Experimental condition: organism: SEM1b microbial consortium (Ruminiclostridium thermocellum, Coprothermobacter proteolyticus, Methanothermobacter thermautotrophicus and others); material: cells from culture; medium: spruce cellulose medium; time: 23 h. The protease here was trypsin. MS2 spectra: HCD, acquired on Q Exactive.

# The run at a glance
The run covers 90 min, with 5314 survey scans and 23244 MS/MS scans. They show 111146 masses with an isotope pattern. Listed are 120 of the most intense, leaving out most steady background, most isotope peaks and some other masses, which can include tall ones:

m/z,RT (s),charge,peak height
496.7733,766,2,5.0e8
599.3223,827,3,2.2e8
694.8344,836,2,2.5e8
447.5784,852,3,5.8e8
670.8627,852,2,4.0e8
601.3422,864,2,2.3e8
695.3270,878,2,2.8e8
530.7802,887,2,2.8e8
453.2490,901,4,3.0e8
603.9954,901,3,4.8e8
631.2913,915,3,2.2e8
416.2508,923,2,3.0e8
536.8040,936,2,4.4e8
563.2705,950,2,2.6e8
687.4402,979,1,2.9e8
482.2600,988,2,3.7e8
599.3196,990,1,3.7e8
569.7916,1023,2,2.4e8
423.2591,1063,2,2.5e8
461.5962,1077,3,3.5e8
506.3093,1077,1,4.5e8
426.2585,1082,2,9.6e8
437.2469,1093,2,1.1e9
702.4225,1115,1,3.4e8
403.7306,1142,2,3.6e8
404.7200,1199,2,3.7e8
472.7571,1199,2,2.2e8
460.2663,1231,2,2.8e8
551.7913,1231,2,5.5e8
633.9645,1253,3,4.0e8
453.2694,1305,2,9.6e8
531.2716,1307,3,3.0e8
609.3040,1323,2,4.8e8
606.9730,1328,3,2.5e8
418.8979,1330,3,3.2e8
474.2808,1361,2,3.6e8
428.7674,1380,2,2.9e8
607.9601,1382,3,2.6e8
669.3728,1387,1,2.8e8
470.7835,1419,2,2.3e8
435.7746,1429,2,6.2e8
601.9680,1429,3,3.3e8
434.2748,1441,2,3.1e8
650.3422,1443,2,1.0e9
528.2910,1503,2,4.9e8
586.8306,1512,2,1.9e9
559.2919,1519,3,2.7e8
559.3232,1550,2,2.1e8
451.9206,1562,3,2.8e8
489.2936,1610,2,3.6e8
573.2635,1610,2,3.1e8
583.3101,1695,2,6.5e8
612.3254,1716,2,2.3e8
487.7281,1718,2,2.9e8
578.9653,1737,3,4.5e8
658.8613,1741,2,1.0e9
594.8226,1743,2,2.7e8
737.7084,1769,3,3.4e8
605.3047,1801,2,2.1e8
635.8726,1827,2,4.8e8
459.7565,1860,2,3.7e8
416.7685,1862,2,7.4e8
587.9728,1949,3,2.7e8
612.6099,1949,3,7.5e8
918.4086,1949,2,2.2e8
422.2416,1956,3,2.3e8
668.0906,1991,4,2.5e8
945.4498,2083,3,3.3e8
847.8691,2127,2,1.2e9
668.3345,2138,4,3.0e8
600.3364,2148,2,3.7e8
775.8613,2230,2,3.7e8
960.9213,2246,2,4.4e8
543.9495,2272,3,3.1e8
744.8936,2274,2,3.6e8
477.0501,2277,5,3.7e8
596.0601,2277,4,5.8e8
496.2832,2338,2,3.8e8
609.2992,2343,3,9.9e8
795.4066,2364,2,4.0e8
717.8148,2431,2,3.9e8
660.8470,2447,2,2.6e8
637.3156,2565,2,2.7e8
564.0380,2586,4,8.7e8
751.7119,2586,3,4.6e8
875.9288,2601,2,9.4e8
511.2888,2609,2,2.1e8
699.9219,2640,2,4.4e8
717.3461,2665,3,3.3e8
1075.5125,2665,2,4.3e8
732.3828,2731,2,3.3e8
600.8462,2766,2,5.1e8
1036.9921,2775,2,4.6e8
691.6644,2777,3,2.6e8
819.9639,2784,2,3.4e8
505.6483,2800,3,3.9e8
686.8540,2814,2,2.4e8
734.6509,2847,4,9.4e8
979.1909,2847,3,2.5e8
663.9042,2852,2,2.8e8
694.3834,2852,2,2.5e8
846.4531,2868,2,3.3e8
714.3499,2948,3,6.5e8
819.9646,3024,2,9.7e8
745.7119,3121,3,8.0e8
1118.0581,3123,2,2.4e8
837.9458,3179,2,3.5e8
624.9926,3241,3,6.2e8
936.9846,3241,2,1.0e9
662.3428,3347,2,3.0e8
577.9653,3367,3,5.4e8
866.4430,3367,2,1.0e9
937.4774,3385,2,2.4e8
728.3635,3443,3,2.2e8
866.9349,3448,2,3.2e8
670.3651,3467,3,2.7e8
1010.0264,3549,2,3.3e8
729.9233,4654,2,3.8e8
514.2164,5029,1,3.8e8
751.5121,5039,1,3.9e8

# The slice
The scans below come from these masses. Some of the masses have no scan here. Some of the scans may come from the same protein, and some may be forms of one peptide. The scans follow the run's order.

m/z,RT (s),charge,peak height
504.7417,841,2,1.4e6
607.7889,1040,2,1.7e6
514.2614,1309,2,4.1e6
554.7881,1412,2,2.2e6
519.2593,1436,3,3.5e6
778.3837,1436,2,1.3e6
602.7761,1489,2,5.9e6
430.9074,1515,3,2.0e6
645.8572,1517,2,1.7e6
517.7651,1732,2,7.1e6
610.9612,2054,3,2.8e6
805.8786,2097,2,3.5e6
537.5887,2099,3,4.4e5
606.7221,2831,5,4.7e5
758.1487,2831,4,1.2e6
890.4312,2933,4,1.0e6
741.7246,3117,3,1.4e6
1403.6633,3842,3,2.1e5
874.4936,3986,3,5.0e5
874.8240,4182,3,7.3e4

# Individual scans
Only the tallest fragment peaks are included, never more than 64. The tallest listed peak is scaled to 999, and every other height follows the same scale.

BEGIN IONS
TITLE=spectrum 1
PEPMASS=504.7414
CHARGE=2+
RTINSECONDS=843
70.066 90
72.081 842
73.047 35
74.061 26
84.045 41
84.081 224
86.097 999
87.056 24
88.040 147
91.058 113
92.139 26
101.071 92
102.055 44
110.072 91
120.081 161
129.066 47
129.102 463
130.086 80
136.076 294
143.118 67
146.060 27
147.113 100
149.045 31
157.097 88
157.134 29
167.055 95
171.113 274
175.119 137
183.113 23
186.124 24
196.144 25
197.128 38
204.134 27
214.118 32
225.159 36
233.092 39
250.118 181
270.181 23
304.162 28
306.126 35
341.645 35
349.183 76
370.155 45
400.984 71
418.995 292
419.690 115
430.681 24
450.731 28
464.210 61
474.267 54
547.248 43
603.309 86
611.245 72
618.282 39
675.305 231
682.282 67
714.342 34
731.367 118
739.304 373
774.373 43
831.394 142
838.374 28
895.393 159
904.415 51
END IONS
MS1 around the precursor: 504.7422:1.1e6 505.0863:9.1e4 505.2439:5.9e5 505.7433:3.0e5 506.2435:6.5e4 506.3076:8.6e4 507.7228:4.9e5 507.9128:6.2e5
Putative peptide: IGVGAM[Oxidation]DSSR
Estimated confidence: 99%
Interpreted peaks: 72.081 [imm V] | 86.097 [imm L/I] | 88.040 [imm D] | 101.071 [internal GA-CO] | 129.066 [internal GA] | 129.102 [internal GV-CO] | 143.118 [a2] | 157.097 [internal GV] | 171.113 [b2] | 175.119 [y1] | 214.118 [internal GVG] | 270.181 [b3] | 306.126 [y5++] | 341.645 [y6++] | 349.183 [y3] | 370.155 [y7++] | 419.690 [y8++] | 464.210 [y4] | 547.248 [y5-CH4SO] | 611.245 [y5] | 618.282 [y6-CH4SO] | 675.305 [y7-CH4SO] | 682.282 [y6] | 739.304 [y7] | 774.373 [y8-CH4SO] | 831.394 [y9-CH4SO] | 838.374 [y8] | 895.393 [y9]

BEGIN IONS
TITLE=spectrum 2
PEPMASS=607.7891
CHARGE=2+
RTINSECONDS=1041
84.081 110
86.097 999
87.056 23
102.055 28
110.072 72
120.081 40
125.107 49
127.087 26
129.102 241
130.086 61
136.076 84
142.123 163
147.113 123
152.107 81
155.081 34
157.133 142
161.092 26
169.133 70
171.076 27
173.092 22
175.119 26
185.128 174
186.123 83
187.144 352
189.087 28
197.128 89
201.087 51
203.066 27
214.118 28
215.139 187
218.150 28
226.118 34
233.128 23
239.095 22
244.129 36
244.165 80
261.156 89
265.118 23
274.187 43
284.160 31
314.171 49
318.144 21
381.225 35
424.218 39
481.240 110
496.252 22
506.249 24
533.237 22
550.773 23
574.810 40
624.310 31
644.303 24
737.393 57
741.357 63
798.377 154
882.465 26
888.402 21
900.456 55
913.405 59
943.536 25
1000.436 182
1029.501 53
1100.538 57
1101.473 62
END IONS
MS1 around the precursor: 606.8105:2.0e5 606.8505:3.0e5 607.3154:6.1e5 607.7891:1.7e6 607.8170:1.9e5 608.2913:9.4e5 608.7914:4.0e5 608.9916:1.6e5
Putative peptide: LTSDGPYGYNK
Estimated confidence: 99%
Interpreted peaks: 84.081 [imm K-NH3] | 86.097 [imm L/I] | 87.056 [imm N] | 127.087 [internal GP-CO] | 129.102 [y1-H2O] | 130.086 [y1-NH3] | 136.076 [imm Y] | 147.113 [y1] | 155.081 [internal GP] | 161.092 [internal TS-CO] | 171.076 [internal TS-H2O] | 187.144 [a2] | 189.087 [internal TS] | 197.128 [b2-H2O] | 203.066 [internal SD] | 215.139 [b2] | 244.129 [y2-NH3] | 261.156 [y2] | 284.160 [b3-H2O] | 318.144 [internal GPY] | 424.218 [y3] | 481.240 [y4] | 644.303 [y5] | 741.357 [y6] | 798.377 [y7] | 913.405 [y8] | 1000.436 [y9]

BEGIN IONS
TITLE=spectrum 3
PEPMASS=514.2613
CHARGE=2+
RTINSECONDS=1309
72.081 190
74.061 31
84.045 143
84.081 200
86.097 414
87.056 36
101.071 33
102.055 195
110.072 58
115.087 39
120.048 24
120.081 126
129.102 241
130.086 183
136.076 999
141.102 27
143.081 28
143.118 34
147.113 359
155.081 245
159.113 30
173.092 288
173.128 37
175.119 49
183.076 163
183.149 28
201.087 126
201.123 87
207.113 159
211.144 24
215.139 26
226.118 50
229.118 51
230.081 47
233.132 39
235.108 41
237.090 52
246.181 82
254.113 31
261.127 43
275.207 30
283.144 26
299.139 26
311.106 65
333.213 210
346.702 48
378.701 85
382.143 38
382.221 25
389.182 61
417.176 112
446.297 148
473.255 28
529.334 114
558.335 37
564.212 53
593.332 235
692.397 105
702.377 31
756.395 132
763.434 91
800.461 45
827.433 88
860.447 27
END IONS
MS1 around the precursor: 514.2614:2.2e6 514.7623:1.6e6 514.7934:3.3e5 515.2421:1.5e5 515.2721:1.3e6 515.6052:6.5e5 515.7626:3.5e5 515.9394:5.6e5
Putative peptide: EAAYM[Oxidation]ISVK
Estimated confidence: 99%
Interpreted peaks: 72.081 [imm V] | 84.045 [imm E-H2O] | 84.081 [imm K-NH3] | 86.097 [imm L/I] | 102.055 [a1] | 115.087 [internal AA-CO] | 129.102 [y1-H2O] | 130.086 [y1-NH3] | 136.076 [imm Y] | 143.081 [internal AA] | 147.113 [y1] | 173.092 [a2] | 173.128 [internal IS-CO] | 183.076 [b2-H2O] | 201.087 [b2] | 201.123 [internal IS] | 207.113 [internal AY-CO] | 215.139 [y4-NH3++] | 233.132 [internal M[Oxidation]I-CO] | 235.108 [internal AY] | 246.181 [y2] | 254.113 [b3-H2O] | 261.127 [internal M[Oxidation]I] | 311.106 [internal YM[Oxidation]] | 333.213 [y3] | 346.702 [y6-CH4SO++] | 378.701 [y6++] | 382.143 [internal AYM[Oxidation]] | 417.176 [b4-H2O] | 446.297 [y4] | 529.334 [y5-CH4SO] | 564.212 [b5-H2O] | 593.332 [y5] | 692.397 [y6-CH4SO] | 756.395 [y6] | 763.434 [y7-CH4SO] | 827.433 [y7]

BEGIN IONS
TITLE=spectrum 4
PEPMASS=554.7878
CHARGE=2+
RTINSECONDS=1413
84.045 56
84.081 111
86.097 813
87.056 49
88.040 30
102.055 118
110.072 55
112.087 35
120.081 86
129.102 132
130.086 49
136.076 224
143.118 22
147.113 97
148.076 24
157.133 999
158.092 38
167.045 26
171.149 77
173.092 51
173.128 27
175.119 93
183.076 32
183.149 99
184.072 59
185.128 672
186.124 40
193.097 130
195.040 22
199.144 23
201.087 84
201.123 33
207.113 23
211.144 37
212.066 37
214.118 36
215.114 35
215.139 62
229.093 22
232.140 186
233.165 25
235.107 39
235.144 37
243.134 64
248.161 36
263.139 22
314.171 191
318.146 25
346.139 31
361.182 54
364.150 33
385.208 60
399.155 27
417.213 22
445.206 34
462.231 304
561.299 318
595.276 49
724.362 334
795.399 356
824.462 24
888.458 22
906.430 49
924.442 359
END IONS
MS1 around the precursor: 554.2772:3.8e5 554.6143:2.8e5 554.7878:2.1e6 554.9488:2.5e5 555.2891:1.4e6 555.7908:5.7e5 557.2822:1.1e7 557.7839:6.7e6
Putative peptide: ALEAYVTEGR
Estimated confidence: 99%
Interpreted peaks: 84.045 [imm E-H2O] | 86.097 [imm L/I] | 102.055 [imm E] | 112.087 [imm R-NH3] | 136.076 [imm Y] | 157.133 [a2] | 158.092 [y1-NH3] | 173.092 [internal EA-CO] | 173.128 [internal VT-CO] | 175.119 [y1] | 183.076 [internal EA-H2O] | 185.128 [b2] | 201.087 [internal EA] | 201.123 [internal VT] | 207.113 [internal AY-CO] | 215.114 [y2-NH3] | 215.139 [internal LE-CO] | 232.140 [y2] | 235.107 [internal AY] | 235.144 [internal YV-CO] | 243.134 [internal LE] | 263.139 [internal YV] | 314.171 [b3] | 346.139 [internal EAY-H2O] | 361.182 [y3] | 364.150 [internal EAY] | 385.208 [b4] | 445.206 [y4-NH3] | 462.231 [y4] | 561.299 [y5] | 724.362 [y6] | 795.399 [y7] | 906.430 [y8-H2O] | 924.442 [y8]

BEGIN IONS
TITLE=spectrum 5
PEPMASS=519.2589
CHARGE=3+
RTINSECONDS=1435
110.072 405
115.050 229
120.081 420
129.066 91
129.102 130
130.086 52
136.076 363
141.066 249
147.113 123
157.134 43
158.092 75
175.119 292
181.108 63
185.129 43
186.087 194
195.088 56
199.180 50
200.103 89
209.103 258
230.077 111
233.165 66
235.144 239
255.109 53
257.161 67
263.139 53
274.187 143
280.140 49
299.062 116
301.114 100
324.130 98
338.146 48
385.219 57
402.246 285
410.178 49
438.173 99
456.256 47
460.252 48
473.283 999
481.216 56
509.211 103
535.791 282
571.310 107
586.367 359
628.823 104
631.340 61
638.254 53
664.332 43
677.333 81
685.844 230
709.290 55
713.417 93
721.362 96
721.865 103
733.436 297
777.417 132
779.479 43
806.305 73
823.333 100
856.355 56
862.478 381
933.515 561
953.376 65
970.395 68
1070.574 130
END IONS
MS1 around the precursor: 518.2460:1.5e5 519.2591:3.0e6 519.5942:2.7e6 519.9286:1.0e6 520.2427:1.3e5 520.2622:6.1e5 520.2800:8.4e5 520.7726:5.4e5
Putative peptide: GGANDAHAEFLAQVR
Estimated confidence: 99%
Interpreted peaks: 110.072 [imm H] | 115.050 [b2] | 120.081 [imm F] | 129.066 [internal GA] | 157.134 [internal LA-CO] | 158.092 [a3] | 175.119 [y1] | 181.108 [internal AH-CO] | 185.129 [internal LA] | 186.087 [b3] | 200.103 [internal AQ] | 209.103 [internal AH] | 230.077 [internal ND] | 257.161 [y2-NH3] | 274.187 [y2] | 280.140 [internal AHA] | 301.114 [internal AND] | 324.130 [internal DAH] | 338.146 [internal HAE] | 385.219 [y3-NH3] | 402.246 [y3] | 438.173 [internal NDAH] | 456.256 [y4-NH3] | 460.252 [internal FLAQ] | 473.283 [y4] | 535.791 [y9++] | 571.310 [y10++] | 586.367 [y5] | 628.823 [y11++] | 677.333 [y12-NH3++] | 685.844 [y12++] | 721.362 [y13++] | 721.865 [y13++ isotope] | 733.436 [y6] | 806.305 [b9-NH3] | 823.333 [b9] | 862.478 [y7] | 933.515 [y8] | 953.376 [b10-NH3] | 970.395 [b10] | 1070.574 [y9]

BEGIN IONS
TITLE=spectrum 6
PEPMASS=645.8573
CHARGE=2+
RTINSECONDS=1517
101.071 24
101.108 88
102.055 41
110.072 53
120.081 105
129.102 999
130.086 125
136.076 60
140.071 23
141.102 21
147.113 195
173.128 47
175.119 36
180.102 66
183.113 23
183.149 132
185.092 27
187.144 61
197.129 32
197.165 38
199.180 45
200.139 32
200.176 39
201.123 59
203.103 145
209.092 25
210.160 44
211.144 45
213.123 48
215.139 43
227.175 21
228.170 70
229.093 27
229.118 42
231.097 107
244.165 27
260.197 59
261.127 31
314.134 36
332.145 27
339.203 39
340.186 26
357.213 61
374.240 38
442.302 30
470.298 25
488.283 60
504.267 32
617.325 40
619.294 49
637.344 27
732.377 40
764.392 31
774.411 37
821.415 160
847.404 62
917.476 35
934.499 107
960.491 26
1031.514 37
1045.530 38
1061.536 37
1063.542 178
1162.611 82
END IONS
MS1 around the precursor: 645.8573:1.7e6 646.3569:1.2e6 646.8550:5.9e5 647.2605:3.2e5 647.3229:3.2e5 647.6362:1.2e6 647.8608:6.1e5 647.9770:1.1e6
Putative peptide: KVELGFENNLK
Estimated confidence: 99%
Interpreted peaks: 101.108 [a1] | 102.055 [imm E] | 120.081 [imm F] | 129.102 [y1-H2O] | 130.086 [y1-NH3] | 147.113 [y1] | 200.176 [a2] | 210.160 [b2-H2O] | 211.144 [b2-NH3] | 228.170 [b2] | 260.197 [y2] | 339.203 [b3-H2O] | 340.186 [b3-NH3] | 357.213 [b3] | 374.240 [y3] | 442.302 [a4] | 470.298 [b4] | 488.283 [y4] | 617.325 [y5] | 637.344 [precursor-NH3++] | 764.392 [y6] | 821.415 [y7] | 917.476 [b8] | 934.499 [y8] | 1031.514 [b9] | 1045.530 [y9-H2O] | 1063.542 [y9] | 1162.611 [y10]

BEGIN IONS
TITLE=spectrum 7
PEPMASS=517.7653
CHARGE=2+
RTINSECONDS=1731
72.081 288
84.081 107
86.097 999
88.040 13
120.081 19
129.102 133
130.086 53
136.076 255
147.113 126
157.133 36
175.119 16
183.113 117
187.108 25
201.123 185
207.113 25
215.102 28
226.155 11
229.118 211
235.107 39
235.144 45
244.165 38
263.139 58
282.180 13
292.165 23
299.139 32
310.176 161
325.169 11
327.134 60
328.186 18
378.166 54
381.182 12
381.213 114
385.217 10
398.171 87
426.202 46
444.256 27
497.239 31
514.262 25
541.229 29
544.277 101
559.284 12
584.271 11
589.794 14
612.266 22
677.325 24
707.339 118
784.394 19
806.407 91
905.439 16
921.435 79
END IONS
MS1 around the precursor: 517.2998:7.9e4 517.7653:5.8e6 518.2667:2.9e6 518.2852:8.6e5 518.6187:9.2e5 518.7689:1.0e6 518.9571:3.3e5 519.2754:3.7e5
Putative peptide: LDVYYAYK
Estimated confidence: 99%
Interpreted peaks: 72.081 [imm V] | 84.081 [imm K-NH3] | 86.097 [imm L/I] | 88.040 [imm D] | 129.102 [y1-H2O] | 130.086 [y1-NH3] | 136.076 [imm Y] | 147.113 [y1] | 187.108 [internal DV-CO] | 201.123 [a2] | 207.113 [internal YA-CO] | 215.102 [internal DV] | 229.118 [b2] | 235.107 [internal YA] | 235.144 [internal VY-CO] | 263.139 [internal VY] | 292.165 [y2-H2O] | 299.139 [internal YY-CO] | 310.176 [y2] | 327.134 [internal YY] | 328.186 [b3] | 378.166 [internal DVY] | 381.213 [y3] | 398.171 [internal YYA] | 426.202 [internal VYY] | 497.239 [internal VYYA] | 541.229 [internal DVYY] | 544.277 [y4] | 707.339 [y5] | 806.407 [y6] | 921.435 [y7]
Apparently also in the isolation window: IRDEYLDKYLPK (3+, m/z 518.29): 244.165 [y2] | 385.217 [b3] | 514.262 [b4] | 677.325 [b5] | 905.439 [b7]

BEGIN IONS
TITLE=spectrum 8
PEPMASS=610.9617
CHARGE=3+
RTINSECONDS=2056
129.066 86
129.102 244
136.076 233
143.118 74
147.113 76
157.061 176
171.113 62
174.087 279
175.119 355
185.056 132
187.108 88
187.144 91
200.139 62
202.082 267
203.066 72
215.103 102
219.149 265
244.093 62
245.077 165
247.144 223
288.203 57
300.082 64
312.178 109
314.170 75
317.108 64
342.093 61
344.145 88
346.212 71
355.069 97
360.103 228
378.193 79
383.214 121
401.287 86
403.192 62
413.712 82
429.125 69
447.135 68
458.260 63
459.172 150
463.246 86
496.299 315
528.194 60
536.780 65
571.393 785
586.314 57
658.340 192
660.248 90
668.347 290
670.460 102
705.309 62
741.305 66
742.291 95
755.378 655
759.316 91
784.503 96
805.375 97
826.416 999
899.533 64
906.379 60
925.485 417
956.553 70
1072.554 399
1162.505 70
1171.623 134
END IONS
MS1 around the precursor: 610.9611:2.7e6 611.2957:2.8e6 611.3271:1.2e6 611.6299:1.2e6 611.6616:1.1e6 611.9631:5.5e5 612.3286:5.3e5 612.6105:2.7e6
Putative peptide: NSDEDVVFVASGDLAHR
Estimated confidence: 99%
Interpreted peaks: 143.118 [internal VA-CO] | 171.113 [internal VA] | 174.087 [a2] | 175.119 [y1] | 185.056 [b2-NH3] | 187.108 [internal DV-CO] | 202.082 [b2] | 203.066 [internal SD] | 215.103 [internal DV] | 219.149 [internal VF-CO] | 245.077 [internal DE] | 247.144 [internal VF] | 300.082 [b3-NH3] | 312.178 [y2] | 314.170 [internal DVV] | 317.108 [b3] | 342.093 [internal DED-H2O] | 344.145 [internal EDV] | 346.212 [internal VVF] | 360.103 [internal DED] | 378.193 [y7++] | 383.214 [y3] | 413.712 [y8++] | 429.125 [b4-NH3] | 447.135 [internal SDED] | 459.172 [internal DEDV] | 463.246 [y9++] | 496.299 [y4] | 536.780 [y10++] | 586.314 [y11++] | 660.248 [b6] | 668.347 [y6] | 741.305 [b7-H2O] | 742.291 [b7-NH3] | 755.378 [y7] | 759.316 [b7] | 826.416 [y8] | 906.379 [b8] | 925.485 [y9] | 1072.554 [y10] | 1171.623 [y11]
Apparently also in the isolation window: KTLDEAM[Oxidation]AGDNVGLLLR (3+, m/z 611.33): 288.203 [y2] | 401.287 [y3] | 458.260 [b4] | 571.393 [y5] | 658.340 [b6] | 670.460 [y6] | 784.503 [y7] | 805.375 [b7] | 899.533 [y8] | 956.553 [y9] | 1162.505 [b11]

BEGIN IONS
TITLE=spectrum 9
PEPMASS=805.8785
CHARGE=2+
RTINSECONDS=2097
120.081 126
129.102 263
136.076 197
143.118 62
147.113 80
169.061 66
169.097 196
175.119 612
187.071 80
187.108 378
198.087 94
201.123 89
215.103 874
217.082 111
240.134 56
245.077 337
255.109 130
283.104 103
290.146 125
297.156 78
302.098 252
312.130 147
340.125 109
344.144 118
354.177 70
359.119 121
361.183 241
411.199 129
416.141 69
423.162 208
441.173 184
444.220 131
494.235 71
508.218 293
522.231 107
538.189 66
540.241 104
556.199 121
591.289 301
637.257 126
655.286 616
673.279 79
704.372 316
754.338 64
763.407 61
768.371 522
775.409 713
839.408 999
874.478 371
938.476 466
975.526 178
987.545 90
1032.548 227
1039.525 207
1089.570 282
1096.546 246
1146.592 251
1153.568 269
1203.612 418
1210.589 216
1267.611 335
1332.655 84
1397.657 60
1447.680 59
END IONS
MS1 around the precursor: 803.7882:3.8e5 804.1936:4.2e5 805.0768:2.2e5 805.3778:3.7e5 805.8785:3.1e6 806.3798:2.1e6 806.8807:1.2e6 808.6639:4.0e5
Putative peptide: VDEGGGGTVALFM[Oxidation]ADR
Estimated confidence: 99%
Interpreted peaks: 120.081 [imm F] | 169.061 [internal EG-H2O] | 175.119 [y1] | 187.071 [internal EG] | 187.108 [a2] | 201.123 [internal TV] | 215.103 [b2] | 217.082 [internal DE-CO] | 245.077 [internal DE] | 290.146 [y2] | 302.098 [internal DEG] | 344.144 [b3] | 359.119 [internal DEGG] | 361.183 [y3] | 444.220 [y4-CH4SO] | 508.218 [y4] | 591.289 [y5-CH4SO] | 655.286 [y5] | 673.279 [b8] | 704.372 [y6-CH4SO] | 754.338 [b9-H2O] | 768.371 [y6] | 775.409 [y7-CH4SO] | 839.408 [y7] | 874.478 [y8-CH4SO] | 938.476 [y8] | 975.526 [y9-CH4SO] | 1032.548 [y10-CH4SO] | 1039.525 [y9] | 1089.570 [y11-CH4SO] | 1096.546 [y10] | 1146.592 [y12-CH4SO] | 1153.568 [y11] | 1203.612 [y13-CH4SO] | 1210.589 [y12] | 1267.611 [y13] | 1332.655 [y14-CH4SO] | 1447.680 [y15-CH4SO]

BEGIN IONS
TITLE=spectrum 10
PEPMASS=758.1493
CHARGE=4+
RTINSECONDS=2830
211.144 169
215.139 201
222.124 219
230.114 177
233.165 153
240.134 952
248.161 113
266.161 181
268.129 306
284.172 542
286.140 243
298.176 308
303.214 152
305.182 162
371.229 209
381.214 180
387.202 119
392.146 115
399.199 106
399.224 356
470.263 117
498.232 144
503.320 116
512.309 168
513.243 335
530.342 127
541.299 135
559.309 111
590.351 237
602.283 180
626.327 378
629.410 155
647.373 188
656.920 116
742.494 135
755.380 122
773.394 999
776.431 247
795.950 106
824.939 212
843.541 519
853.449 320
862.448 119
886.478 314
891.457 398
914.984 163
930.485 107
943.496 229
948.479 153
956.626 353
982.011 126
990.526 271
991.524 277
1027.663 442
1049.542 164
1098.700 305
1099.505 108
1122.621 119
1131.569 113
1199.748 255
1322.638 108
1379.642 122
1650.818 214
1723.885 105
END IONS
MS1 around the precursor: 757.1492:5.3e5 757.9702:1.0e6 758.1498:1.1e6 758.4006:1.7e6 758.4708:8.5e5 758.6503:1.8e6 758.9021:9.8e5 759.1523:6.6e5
Putative peptide: EKPSTIILTTSHAPLFEDYIFINDHK
Estimated confidence: 90%
Interpreted peaks: 240.134 [b2-H2O] | 266.161 [y2-H2O] | 268.129 [internal PST-H2O] | 284.172 [y2] | 286.140 [internal PST] | 387.202 [y6++] | 392.146 [internal FED] | 399.199 [y3] | 399.224 [internal PSTI] | 512.309 [internal PSTII] | 513.243 [y4] | 602.283 [internal PLFED] | 626.327 [y5] | 755.380 [y6-H2O] | 773.394 [y6] | 886.478 [y7] | 982.011 [b18-H2O++] | 1049.542 [y8] | 1650.818 [y13]

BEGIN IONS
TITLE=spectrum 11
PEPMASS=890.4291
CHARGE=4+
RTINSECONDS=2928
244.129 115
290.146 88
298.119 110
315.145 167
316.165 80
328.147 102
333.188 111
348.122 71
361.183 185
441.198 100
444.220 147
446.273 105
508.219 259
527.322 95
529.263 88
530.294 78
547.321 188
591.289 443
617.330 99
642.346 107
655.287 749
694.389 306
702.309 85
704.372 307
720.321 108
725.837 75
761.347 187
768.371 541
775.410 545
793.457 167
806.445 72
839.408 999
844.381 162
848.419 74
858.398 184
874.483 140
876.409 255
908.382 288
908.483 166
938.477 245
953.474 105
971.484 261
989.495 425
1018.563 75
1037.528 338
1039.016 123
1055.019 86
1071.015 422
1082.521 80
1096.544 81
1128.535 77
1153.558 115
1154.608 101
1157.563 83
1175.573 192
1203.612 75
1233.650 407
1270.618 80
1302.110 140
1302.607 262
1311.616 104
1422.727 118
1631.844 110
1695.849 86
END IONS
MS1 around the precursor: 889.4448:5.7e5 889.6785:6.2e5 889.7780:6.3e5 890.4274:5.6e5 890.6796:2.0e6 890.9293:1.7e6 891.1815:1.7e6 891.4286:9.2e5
Relative to scan 9, the neutral mass is about 1947.94 Da heavier. Shared peaks include that scan's y3, y4, y5, y6, y7, y8, y10 and y11.
Putative peptide: EAFDKEGVIWQM[Oxidation]AELGKVDEGGGGTVALFM[Oxidation]ADR
Estimated confidence: 99%
Interpreted peaks: 244.129 [internal DK] | 290.146 [y2] | 315.145 [internal WQ] | 328.147 [y5++] | 348.122 [internal M[Oxidation]AE] | 361.183 [y3] | 444.220 [y4-CH4SO] | 508.219 [y4] | 591.289 [y5-CH4SO] | 655.287 [y5] | 702.309 [b6-H2O] | 704.372 [y6-CH4SO] | 720.321 [b6] | 725.837 [b12++] | 768.371 [y6] | 775.410 [y7-CH4SO] | 839.408 [y7] | 848.419 [a8] | 858.398 [b8-H2O] | 874.483 [y8-CH4SO] | 876.409 [b8] | 938.477 [y8] | 971.484 [b9-H2O] | 989.495 [b9] | 1055.019 [y21++] | 1096.544 [y10] | 1128.535 [y22++] | 1153.558 [y11] | 1157.563 [b10-H2O] | 1175.573 [b10] | 1203.612 [y13-CH4SO] | 1302.110 [b25-H2O++] | 1302.607 [b25-NH3++]

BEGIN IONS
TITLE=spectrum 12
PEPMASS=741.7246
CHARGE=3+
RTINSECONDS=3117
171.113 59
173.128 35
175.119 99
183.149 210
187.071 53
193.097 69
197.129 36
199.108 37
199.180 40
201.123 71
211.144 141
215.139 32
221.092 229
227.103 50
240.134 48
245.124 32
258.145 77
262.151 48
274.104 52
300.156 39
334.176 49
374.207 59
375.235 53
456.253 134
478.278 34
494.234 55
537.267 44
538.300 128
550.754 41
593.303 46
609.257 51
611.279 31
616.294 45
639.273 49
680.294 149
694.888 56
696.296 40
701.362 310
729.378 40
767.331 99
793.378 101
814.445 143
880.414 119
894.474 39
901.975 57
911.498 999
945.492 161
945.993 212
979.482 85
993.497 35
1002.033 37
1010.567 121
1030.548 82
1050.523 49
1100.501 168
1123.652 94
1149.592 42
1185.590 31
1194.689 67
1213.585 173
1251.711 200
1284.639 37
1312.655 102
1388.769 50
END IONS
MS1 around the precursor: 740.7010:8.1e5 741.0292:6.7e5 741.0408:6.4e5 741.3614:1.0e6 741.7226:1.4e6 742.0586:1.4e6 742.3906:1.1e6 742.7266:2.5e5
Putative peptide: YGISGELDHGALVPLYYISR
Estimated confidence: 99%
Interpreted peaks: 171.113 [internal GI] | 173.128 [internal IS-CO] | 175.119 [y1] | 183.149 [internal PL-CO] | 187.071 [internal GE] | 193.097 [a2] | 197.129 [internal VP] | 201.123 [internal IS] | 211.144 [internal PL] | 221.092 [b2] | 240.134 [internal GIS-H2O] | 245.124 [y2-NH3] | 258.145 [internal GIS] | 262.151 [y2] | 274.104 [internal SGE] | 300.156 [internal GEL] | 334.176 [b3] | 374.207 [internal PLY] | 375.235 [y3] | 456.253 [y7++] | 537.267 [internal PLYY] | 538.300 [y4] | 550.754 [b11++] | 694.888 [y12++] | 701.362 [y5] | 814.445 [y6] | 894.474 [y7-NH3] | 901.975 [y16++] | 911.498 [y7] | 945.492 [y17++] | 945.993 [y17++ isotope] | 1002.033 [y18++] | 1010.567 [y8] | 1030.548 [y19++] | 1100.501 [b11] | 1123.652 [y9] | 1185.590 [a12] | 1194.689 [y10] | 1213.585 [b12] | 1251.711 [y11] | 1312.655 [b13] | 1388.769 [y12]

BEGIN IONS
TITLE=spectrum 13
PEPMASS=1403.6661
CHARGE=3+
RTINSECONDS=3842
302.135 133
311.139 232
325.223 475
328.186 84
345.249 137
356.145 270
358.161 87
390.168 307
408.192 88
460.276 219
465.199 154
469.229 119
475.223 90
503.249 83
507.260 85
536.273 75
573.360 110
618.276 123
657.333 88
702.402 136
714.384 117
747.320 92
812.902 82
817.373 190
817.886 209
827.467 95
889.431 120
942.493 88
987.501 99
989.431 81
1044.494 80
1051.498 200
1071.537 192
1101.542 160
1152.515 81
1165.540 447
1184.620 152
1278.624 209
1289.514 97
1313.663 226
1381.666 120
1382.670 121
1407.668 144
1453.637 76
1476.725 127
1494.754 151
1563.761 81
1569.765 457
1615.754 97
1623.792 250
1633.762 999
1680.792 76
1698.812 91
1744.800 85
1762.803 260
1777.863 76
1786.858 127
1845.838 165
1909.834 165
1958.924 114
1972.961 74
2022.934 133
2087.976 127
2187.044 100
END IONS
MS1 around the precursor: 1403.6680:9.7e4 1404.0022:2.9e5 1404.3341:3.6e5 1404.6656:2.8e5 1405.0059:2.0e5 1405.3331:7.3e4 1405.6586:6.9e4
Putative peptide: FYPVKPYELDELEYSVDVLM[Oxidation]EPEEINSM[Oxidation]DELDVVK
Estimated confidence: 99%
Interpreted peaks: 302.135 [internal SVD] | 311.139 [b2] | 325.223 [internal PVK] | 328.186 [internal DVL] | 345.249 [y3] | 356.145 [internal EPE] | 358.161 [internal ELD] | 390.168 [internal PYE] | 408.192 [b3] | 460.276 [y4] | 465.199 [internal YSVD] | 469.229 [internal PEEI] | 475.223 [internal DVLM[Oxidation]] | 503.249 [internal PYEL] | 507.260 [b4] | 573.360 [y5] | 618.276 [internal PYELD] | 702.402 [y6] | 714.384 [internal PVKPYE] | 747.320 [internal PYELDE] | 987.501 [y9-CH4SO] | 1044.494 [b17++] | 1051.498 [y9] | 1101.542 [y10-CH4SO] | 1165.540 [y10] | 1278.624 [y11] | 1381.666 [b11] | 1382.670 [b11 isotope] | 1407.668 [y12] | 1494.754 [b12] | 1569.765 [y14-CH4SO] | 1615.754 [y14-H2O] | 1623.792 [b13] | 1633.762 [y14] | 1698.812 [y15-CH4SO] | 1744.800 [y15-H2O] | 1762.803 [y15] | 1786.858 [b14] | 1845.838 [y16-CH4SO] | 1909.834 [y16] | 1958.924 [y17-CH4SO] | 1972.961 [b16] | 2022.934 [y17] | 2087.976 [b17] | 2187.044 [b18]

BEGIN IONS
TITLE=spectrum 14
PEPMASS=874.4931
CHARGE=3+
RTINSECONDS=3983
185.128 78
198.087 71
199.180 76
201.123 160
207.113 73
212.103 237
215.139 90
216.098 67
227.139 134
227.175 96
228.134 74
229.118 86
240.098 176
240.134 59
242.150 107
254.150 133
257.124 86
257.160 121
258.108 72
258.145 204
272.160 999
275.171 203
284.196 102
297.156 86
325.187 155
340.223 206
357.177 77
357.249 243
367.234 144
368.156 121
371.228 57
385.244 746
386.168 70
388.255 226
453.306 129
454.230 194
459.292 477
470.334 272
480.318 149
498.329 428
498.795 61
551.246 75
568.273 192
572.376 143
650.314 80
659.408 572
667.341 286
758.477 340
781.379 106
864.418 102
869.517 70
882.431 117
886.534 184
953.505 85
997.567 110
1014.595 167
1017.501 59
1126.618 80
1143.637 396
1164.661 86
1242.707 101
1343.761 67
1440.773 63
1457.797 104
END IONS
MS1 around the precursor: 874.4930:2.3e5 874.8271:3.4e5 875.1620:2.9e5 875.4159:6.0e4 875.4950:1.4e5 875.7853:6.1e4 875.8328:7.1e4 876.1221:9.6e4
Putative peptide: TGLLLPNLENVNTVEQQVSIALQK
Estimated confidence: 99%
Interpreted peaks: 185.128 [internal IA] | 198.087 [internal NT-H2O] | 199.180 [internal LL-CO] | 201.123 [internal TV] | 212.103 [internal PN] | 216.098 [internal NT] | 227.175 [internal LL] | 228.134 [internal NL] | 229.118 [internal VE] | 240.098 [internal EQ-H2O] | 242.150 [internal LQ] | 254.150 [b3-H2O] | 257.124 [internal QQ] | 257.160 [y2-H2O] | 258.108 [internal EQ] | 258.145 [y2-NH3] | 272.160 [b3] | 275.171 [y2] | 284.196 [internal GLL] | 325.187 [internal LPN] | 357.177 [internal NLE] | 357.249 [a4] | 367.234 [b4-H2O] | 368.156 [internal EQQ-H2O] | 371.228 [y3-NH3] | 385.244 [b4] | 386.168 [internal EQQ] | 388.255 [y3] | 454.230 [internal PNLE] | 459.292 [y4] | 470.334 [a5] | 480.318 [b5-H2O] | 498.329 [b5] | 498.795 [y9-H2O++] | 568.273 [internal PNLEN] | 572.376 [y5] | 659.408 [y6] | 667.341 [internal PNLENV] | 758.477 [y7] | 869.517 [y8-NH3] | 886.534 [y8] | 997.567 [y9-NH3] | 1014.595 [y9] | 1126.618 [y10-NH3] | 1143.637 [y10] | 1164.661 [b11] | 1242.707 [y11] | 1343.761 [y12] | 1440.773 [y13-NH3] | 1457.797 [y13]

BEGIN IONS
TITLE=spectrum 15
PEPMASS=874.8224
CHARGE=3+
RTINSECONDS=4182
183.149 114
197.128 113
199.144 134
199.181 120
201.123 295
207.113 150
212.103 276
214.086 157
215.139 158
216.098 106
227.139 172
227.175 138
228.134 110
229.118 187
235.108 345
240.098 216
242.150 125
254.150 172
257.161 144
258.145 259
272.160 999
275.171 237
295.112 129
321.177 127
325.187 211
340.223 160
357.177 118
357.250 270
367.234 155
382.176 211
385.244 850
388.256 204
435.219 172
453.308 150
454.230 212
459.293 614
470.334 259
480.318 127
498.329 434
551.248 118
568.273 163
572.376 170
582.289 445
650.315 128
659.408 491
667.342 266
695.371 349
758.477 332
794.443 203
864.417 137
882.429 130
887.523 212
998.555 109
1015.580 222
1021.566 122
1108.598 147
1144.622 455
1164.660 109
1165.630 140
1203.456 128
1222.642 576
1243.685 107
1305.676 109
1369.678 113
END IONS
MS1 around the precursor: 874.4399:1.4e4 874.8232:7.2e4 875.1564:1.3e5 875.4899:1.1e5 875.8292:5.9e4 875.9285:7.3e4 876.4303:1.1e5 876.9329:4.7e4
Relative to scan 14, this peptide measures about 0.99 Da heavier. Shared peaks include that scan's b5, b11, y2, y3, y4, y5, y6 and y7. Moved by the same mass: that scan's y8 to 887.523, y9 to 1015.580, y10 to 1144.622, y11 to 1243.685.
Putative peptide: TGLLLPNLENVNTVEQQ[Deamidated]VSIALQK
Estimated confidence: 95%
Interpreted peaks: 199.181 [internal LL-CO] | 201.123 [internal TV] | 212.103 [internal PN] | 216.098 [internal NT] | 227.175 [internal LL] | 228.134 [internal NL] | 229.118 [internal VE] | 242.150 [internal LQ] | 254.150 [b3-H2O] | 257.161 [y2-H2O] | 258.145 [y2-NH3] | 272.160 [b3] | 275.171 [y2] | 325.187 [internal LPN] | 357.177 [internal NLE] | 357.250 [a4] | 367.234 [b4-H2O] | 385.244 [b4] | 388.256 [y3] | 454.230 [internal PNLE] | 459.293 [y4] | 470.334 [a5] | 480.318 [b5-H2O] | 498.329 [b5] | 568.273 [internal PNLEN] | 572.376 [y5] | 659.408 [y6] | 667.342 [internal PNLENV] | 758.477 [y7] | 887.523 [y8] | 998.555 [y9-NH3] | 1015.580 [y9] | 1144.622 [y10] | 1164.660 [b11] | 1243.685 [y11]

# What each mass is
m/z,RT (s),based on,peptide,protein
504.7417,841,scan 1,IGVGAM[Oxidation]DSSR,AMMECR1 domain protein (A3DEM1)
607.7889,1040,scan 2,LTSDGPYGYNK,AMMECR1 domain protein (A3DEM1)
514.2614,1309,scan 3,EAAYM[Oxidation]ISVK,Glutamate dehydrogenase (A0A1H2QD09)
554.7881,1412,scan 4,ALEAYVTEGR,AMMECR1 domain protein (A3DEM1)
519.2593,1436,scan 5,GGANDAHAEFLAQVR,lap
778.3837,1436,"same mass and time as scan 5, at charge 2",GGANDAHAEFLAQVR,lap
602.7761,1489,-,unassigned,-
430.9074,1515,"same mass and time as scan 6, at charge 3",KVELGFENNLK,AMMECR1 domain protein (A3DEM1)
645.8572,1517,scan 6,KVELGFENNLK,AMMECR1 domain protein (A3DEM1)
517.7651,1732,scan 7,LDVYYAYK,lap
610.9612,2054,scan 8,NSDEDVVFVASGDLAHR,AMMECR1 domain protein (A3DEM1)
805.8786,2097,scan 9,VDEGGGGTVALFM[Oxidation]ADR,lap
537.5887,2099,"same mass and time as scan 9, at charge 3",VDEGGGGTVALFM[Oxidation]ADR,lap
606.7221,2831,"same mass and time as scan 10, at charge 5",EKPSTIILTTSHAPLFEDYIFINDHK,AMMECR1 domain protein (A3DEM1)
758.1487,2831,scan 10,EKPSTIILTTSHAPLFEDYIFINDHK,AMMECR1 domain protein (A3DEM1)
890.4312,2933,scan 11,EAFDKEGVIWQM[Oxidation]AELGKVDEGGGGTVALFM[Oxidation]ADR,lap
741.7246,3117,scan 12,YGISGELDHGALVPLYYISR,AMMECR1 domain protein (A3DEM1)
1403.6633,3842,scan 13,FYPVKPYELDELEYSVDVLM[Oxidation]EPEEINSM[Oxidation]DELDVVK,AMMECR1 domain protein (A3DEM1)
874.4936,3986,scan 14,TGLLLPNLENVNTVEQQVSIALQK,AMMECR1 domain protein (A3DEM1)
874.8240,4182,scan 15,TGLLLPNLENVNTVEQQ[Deamidated]VSIALQK,AMMECR1 domain protein (A3DEM1)

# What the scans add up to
- Scans 1, 2, 4, 6, 8, 10, 12, 13, 14 and 15: 9 peptides of AMMECR1 domain protein (Cthe_1168, A3DEM1, Acetivibrio thermocellus). These scans cover residues 45-70, 83-93, 120-139, 172-199, 271-280, 304-313, 374-408 and 419-442 of its 462 residues.
- Scans 5, 7, 9 and 11: 4 peptides of M18 family aminopeptidase (lap, B5Y7J5, Coprothermobacter proteolyticus). These scans cover residues 373-420 and 444-451 of its 461 residues.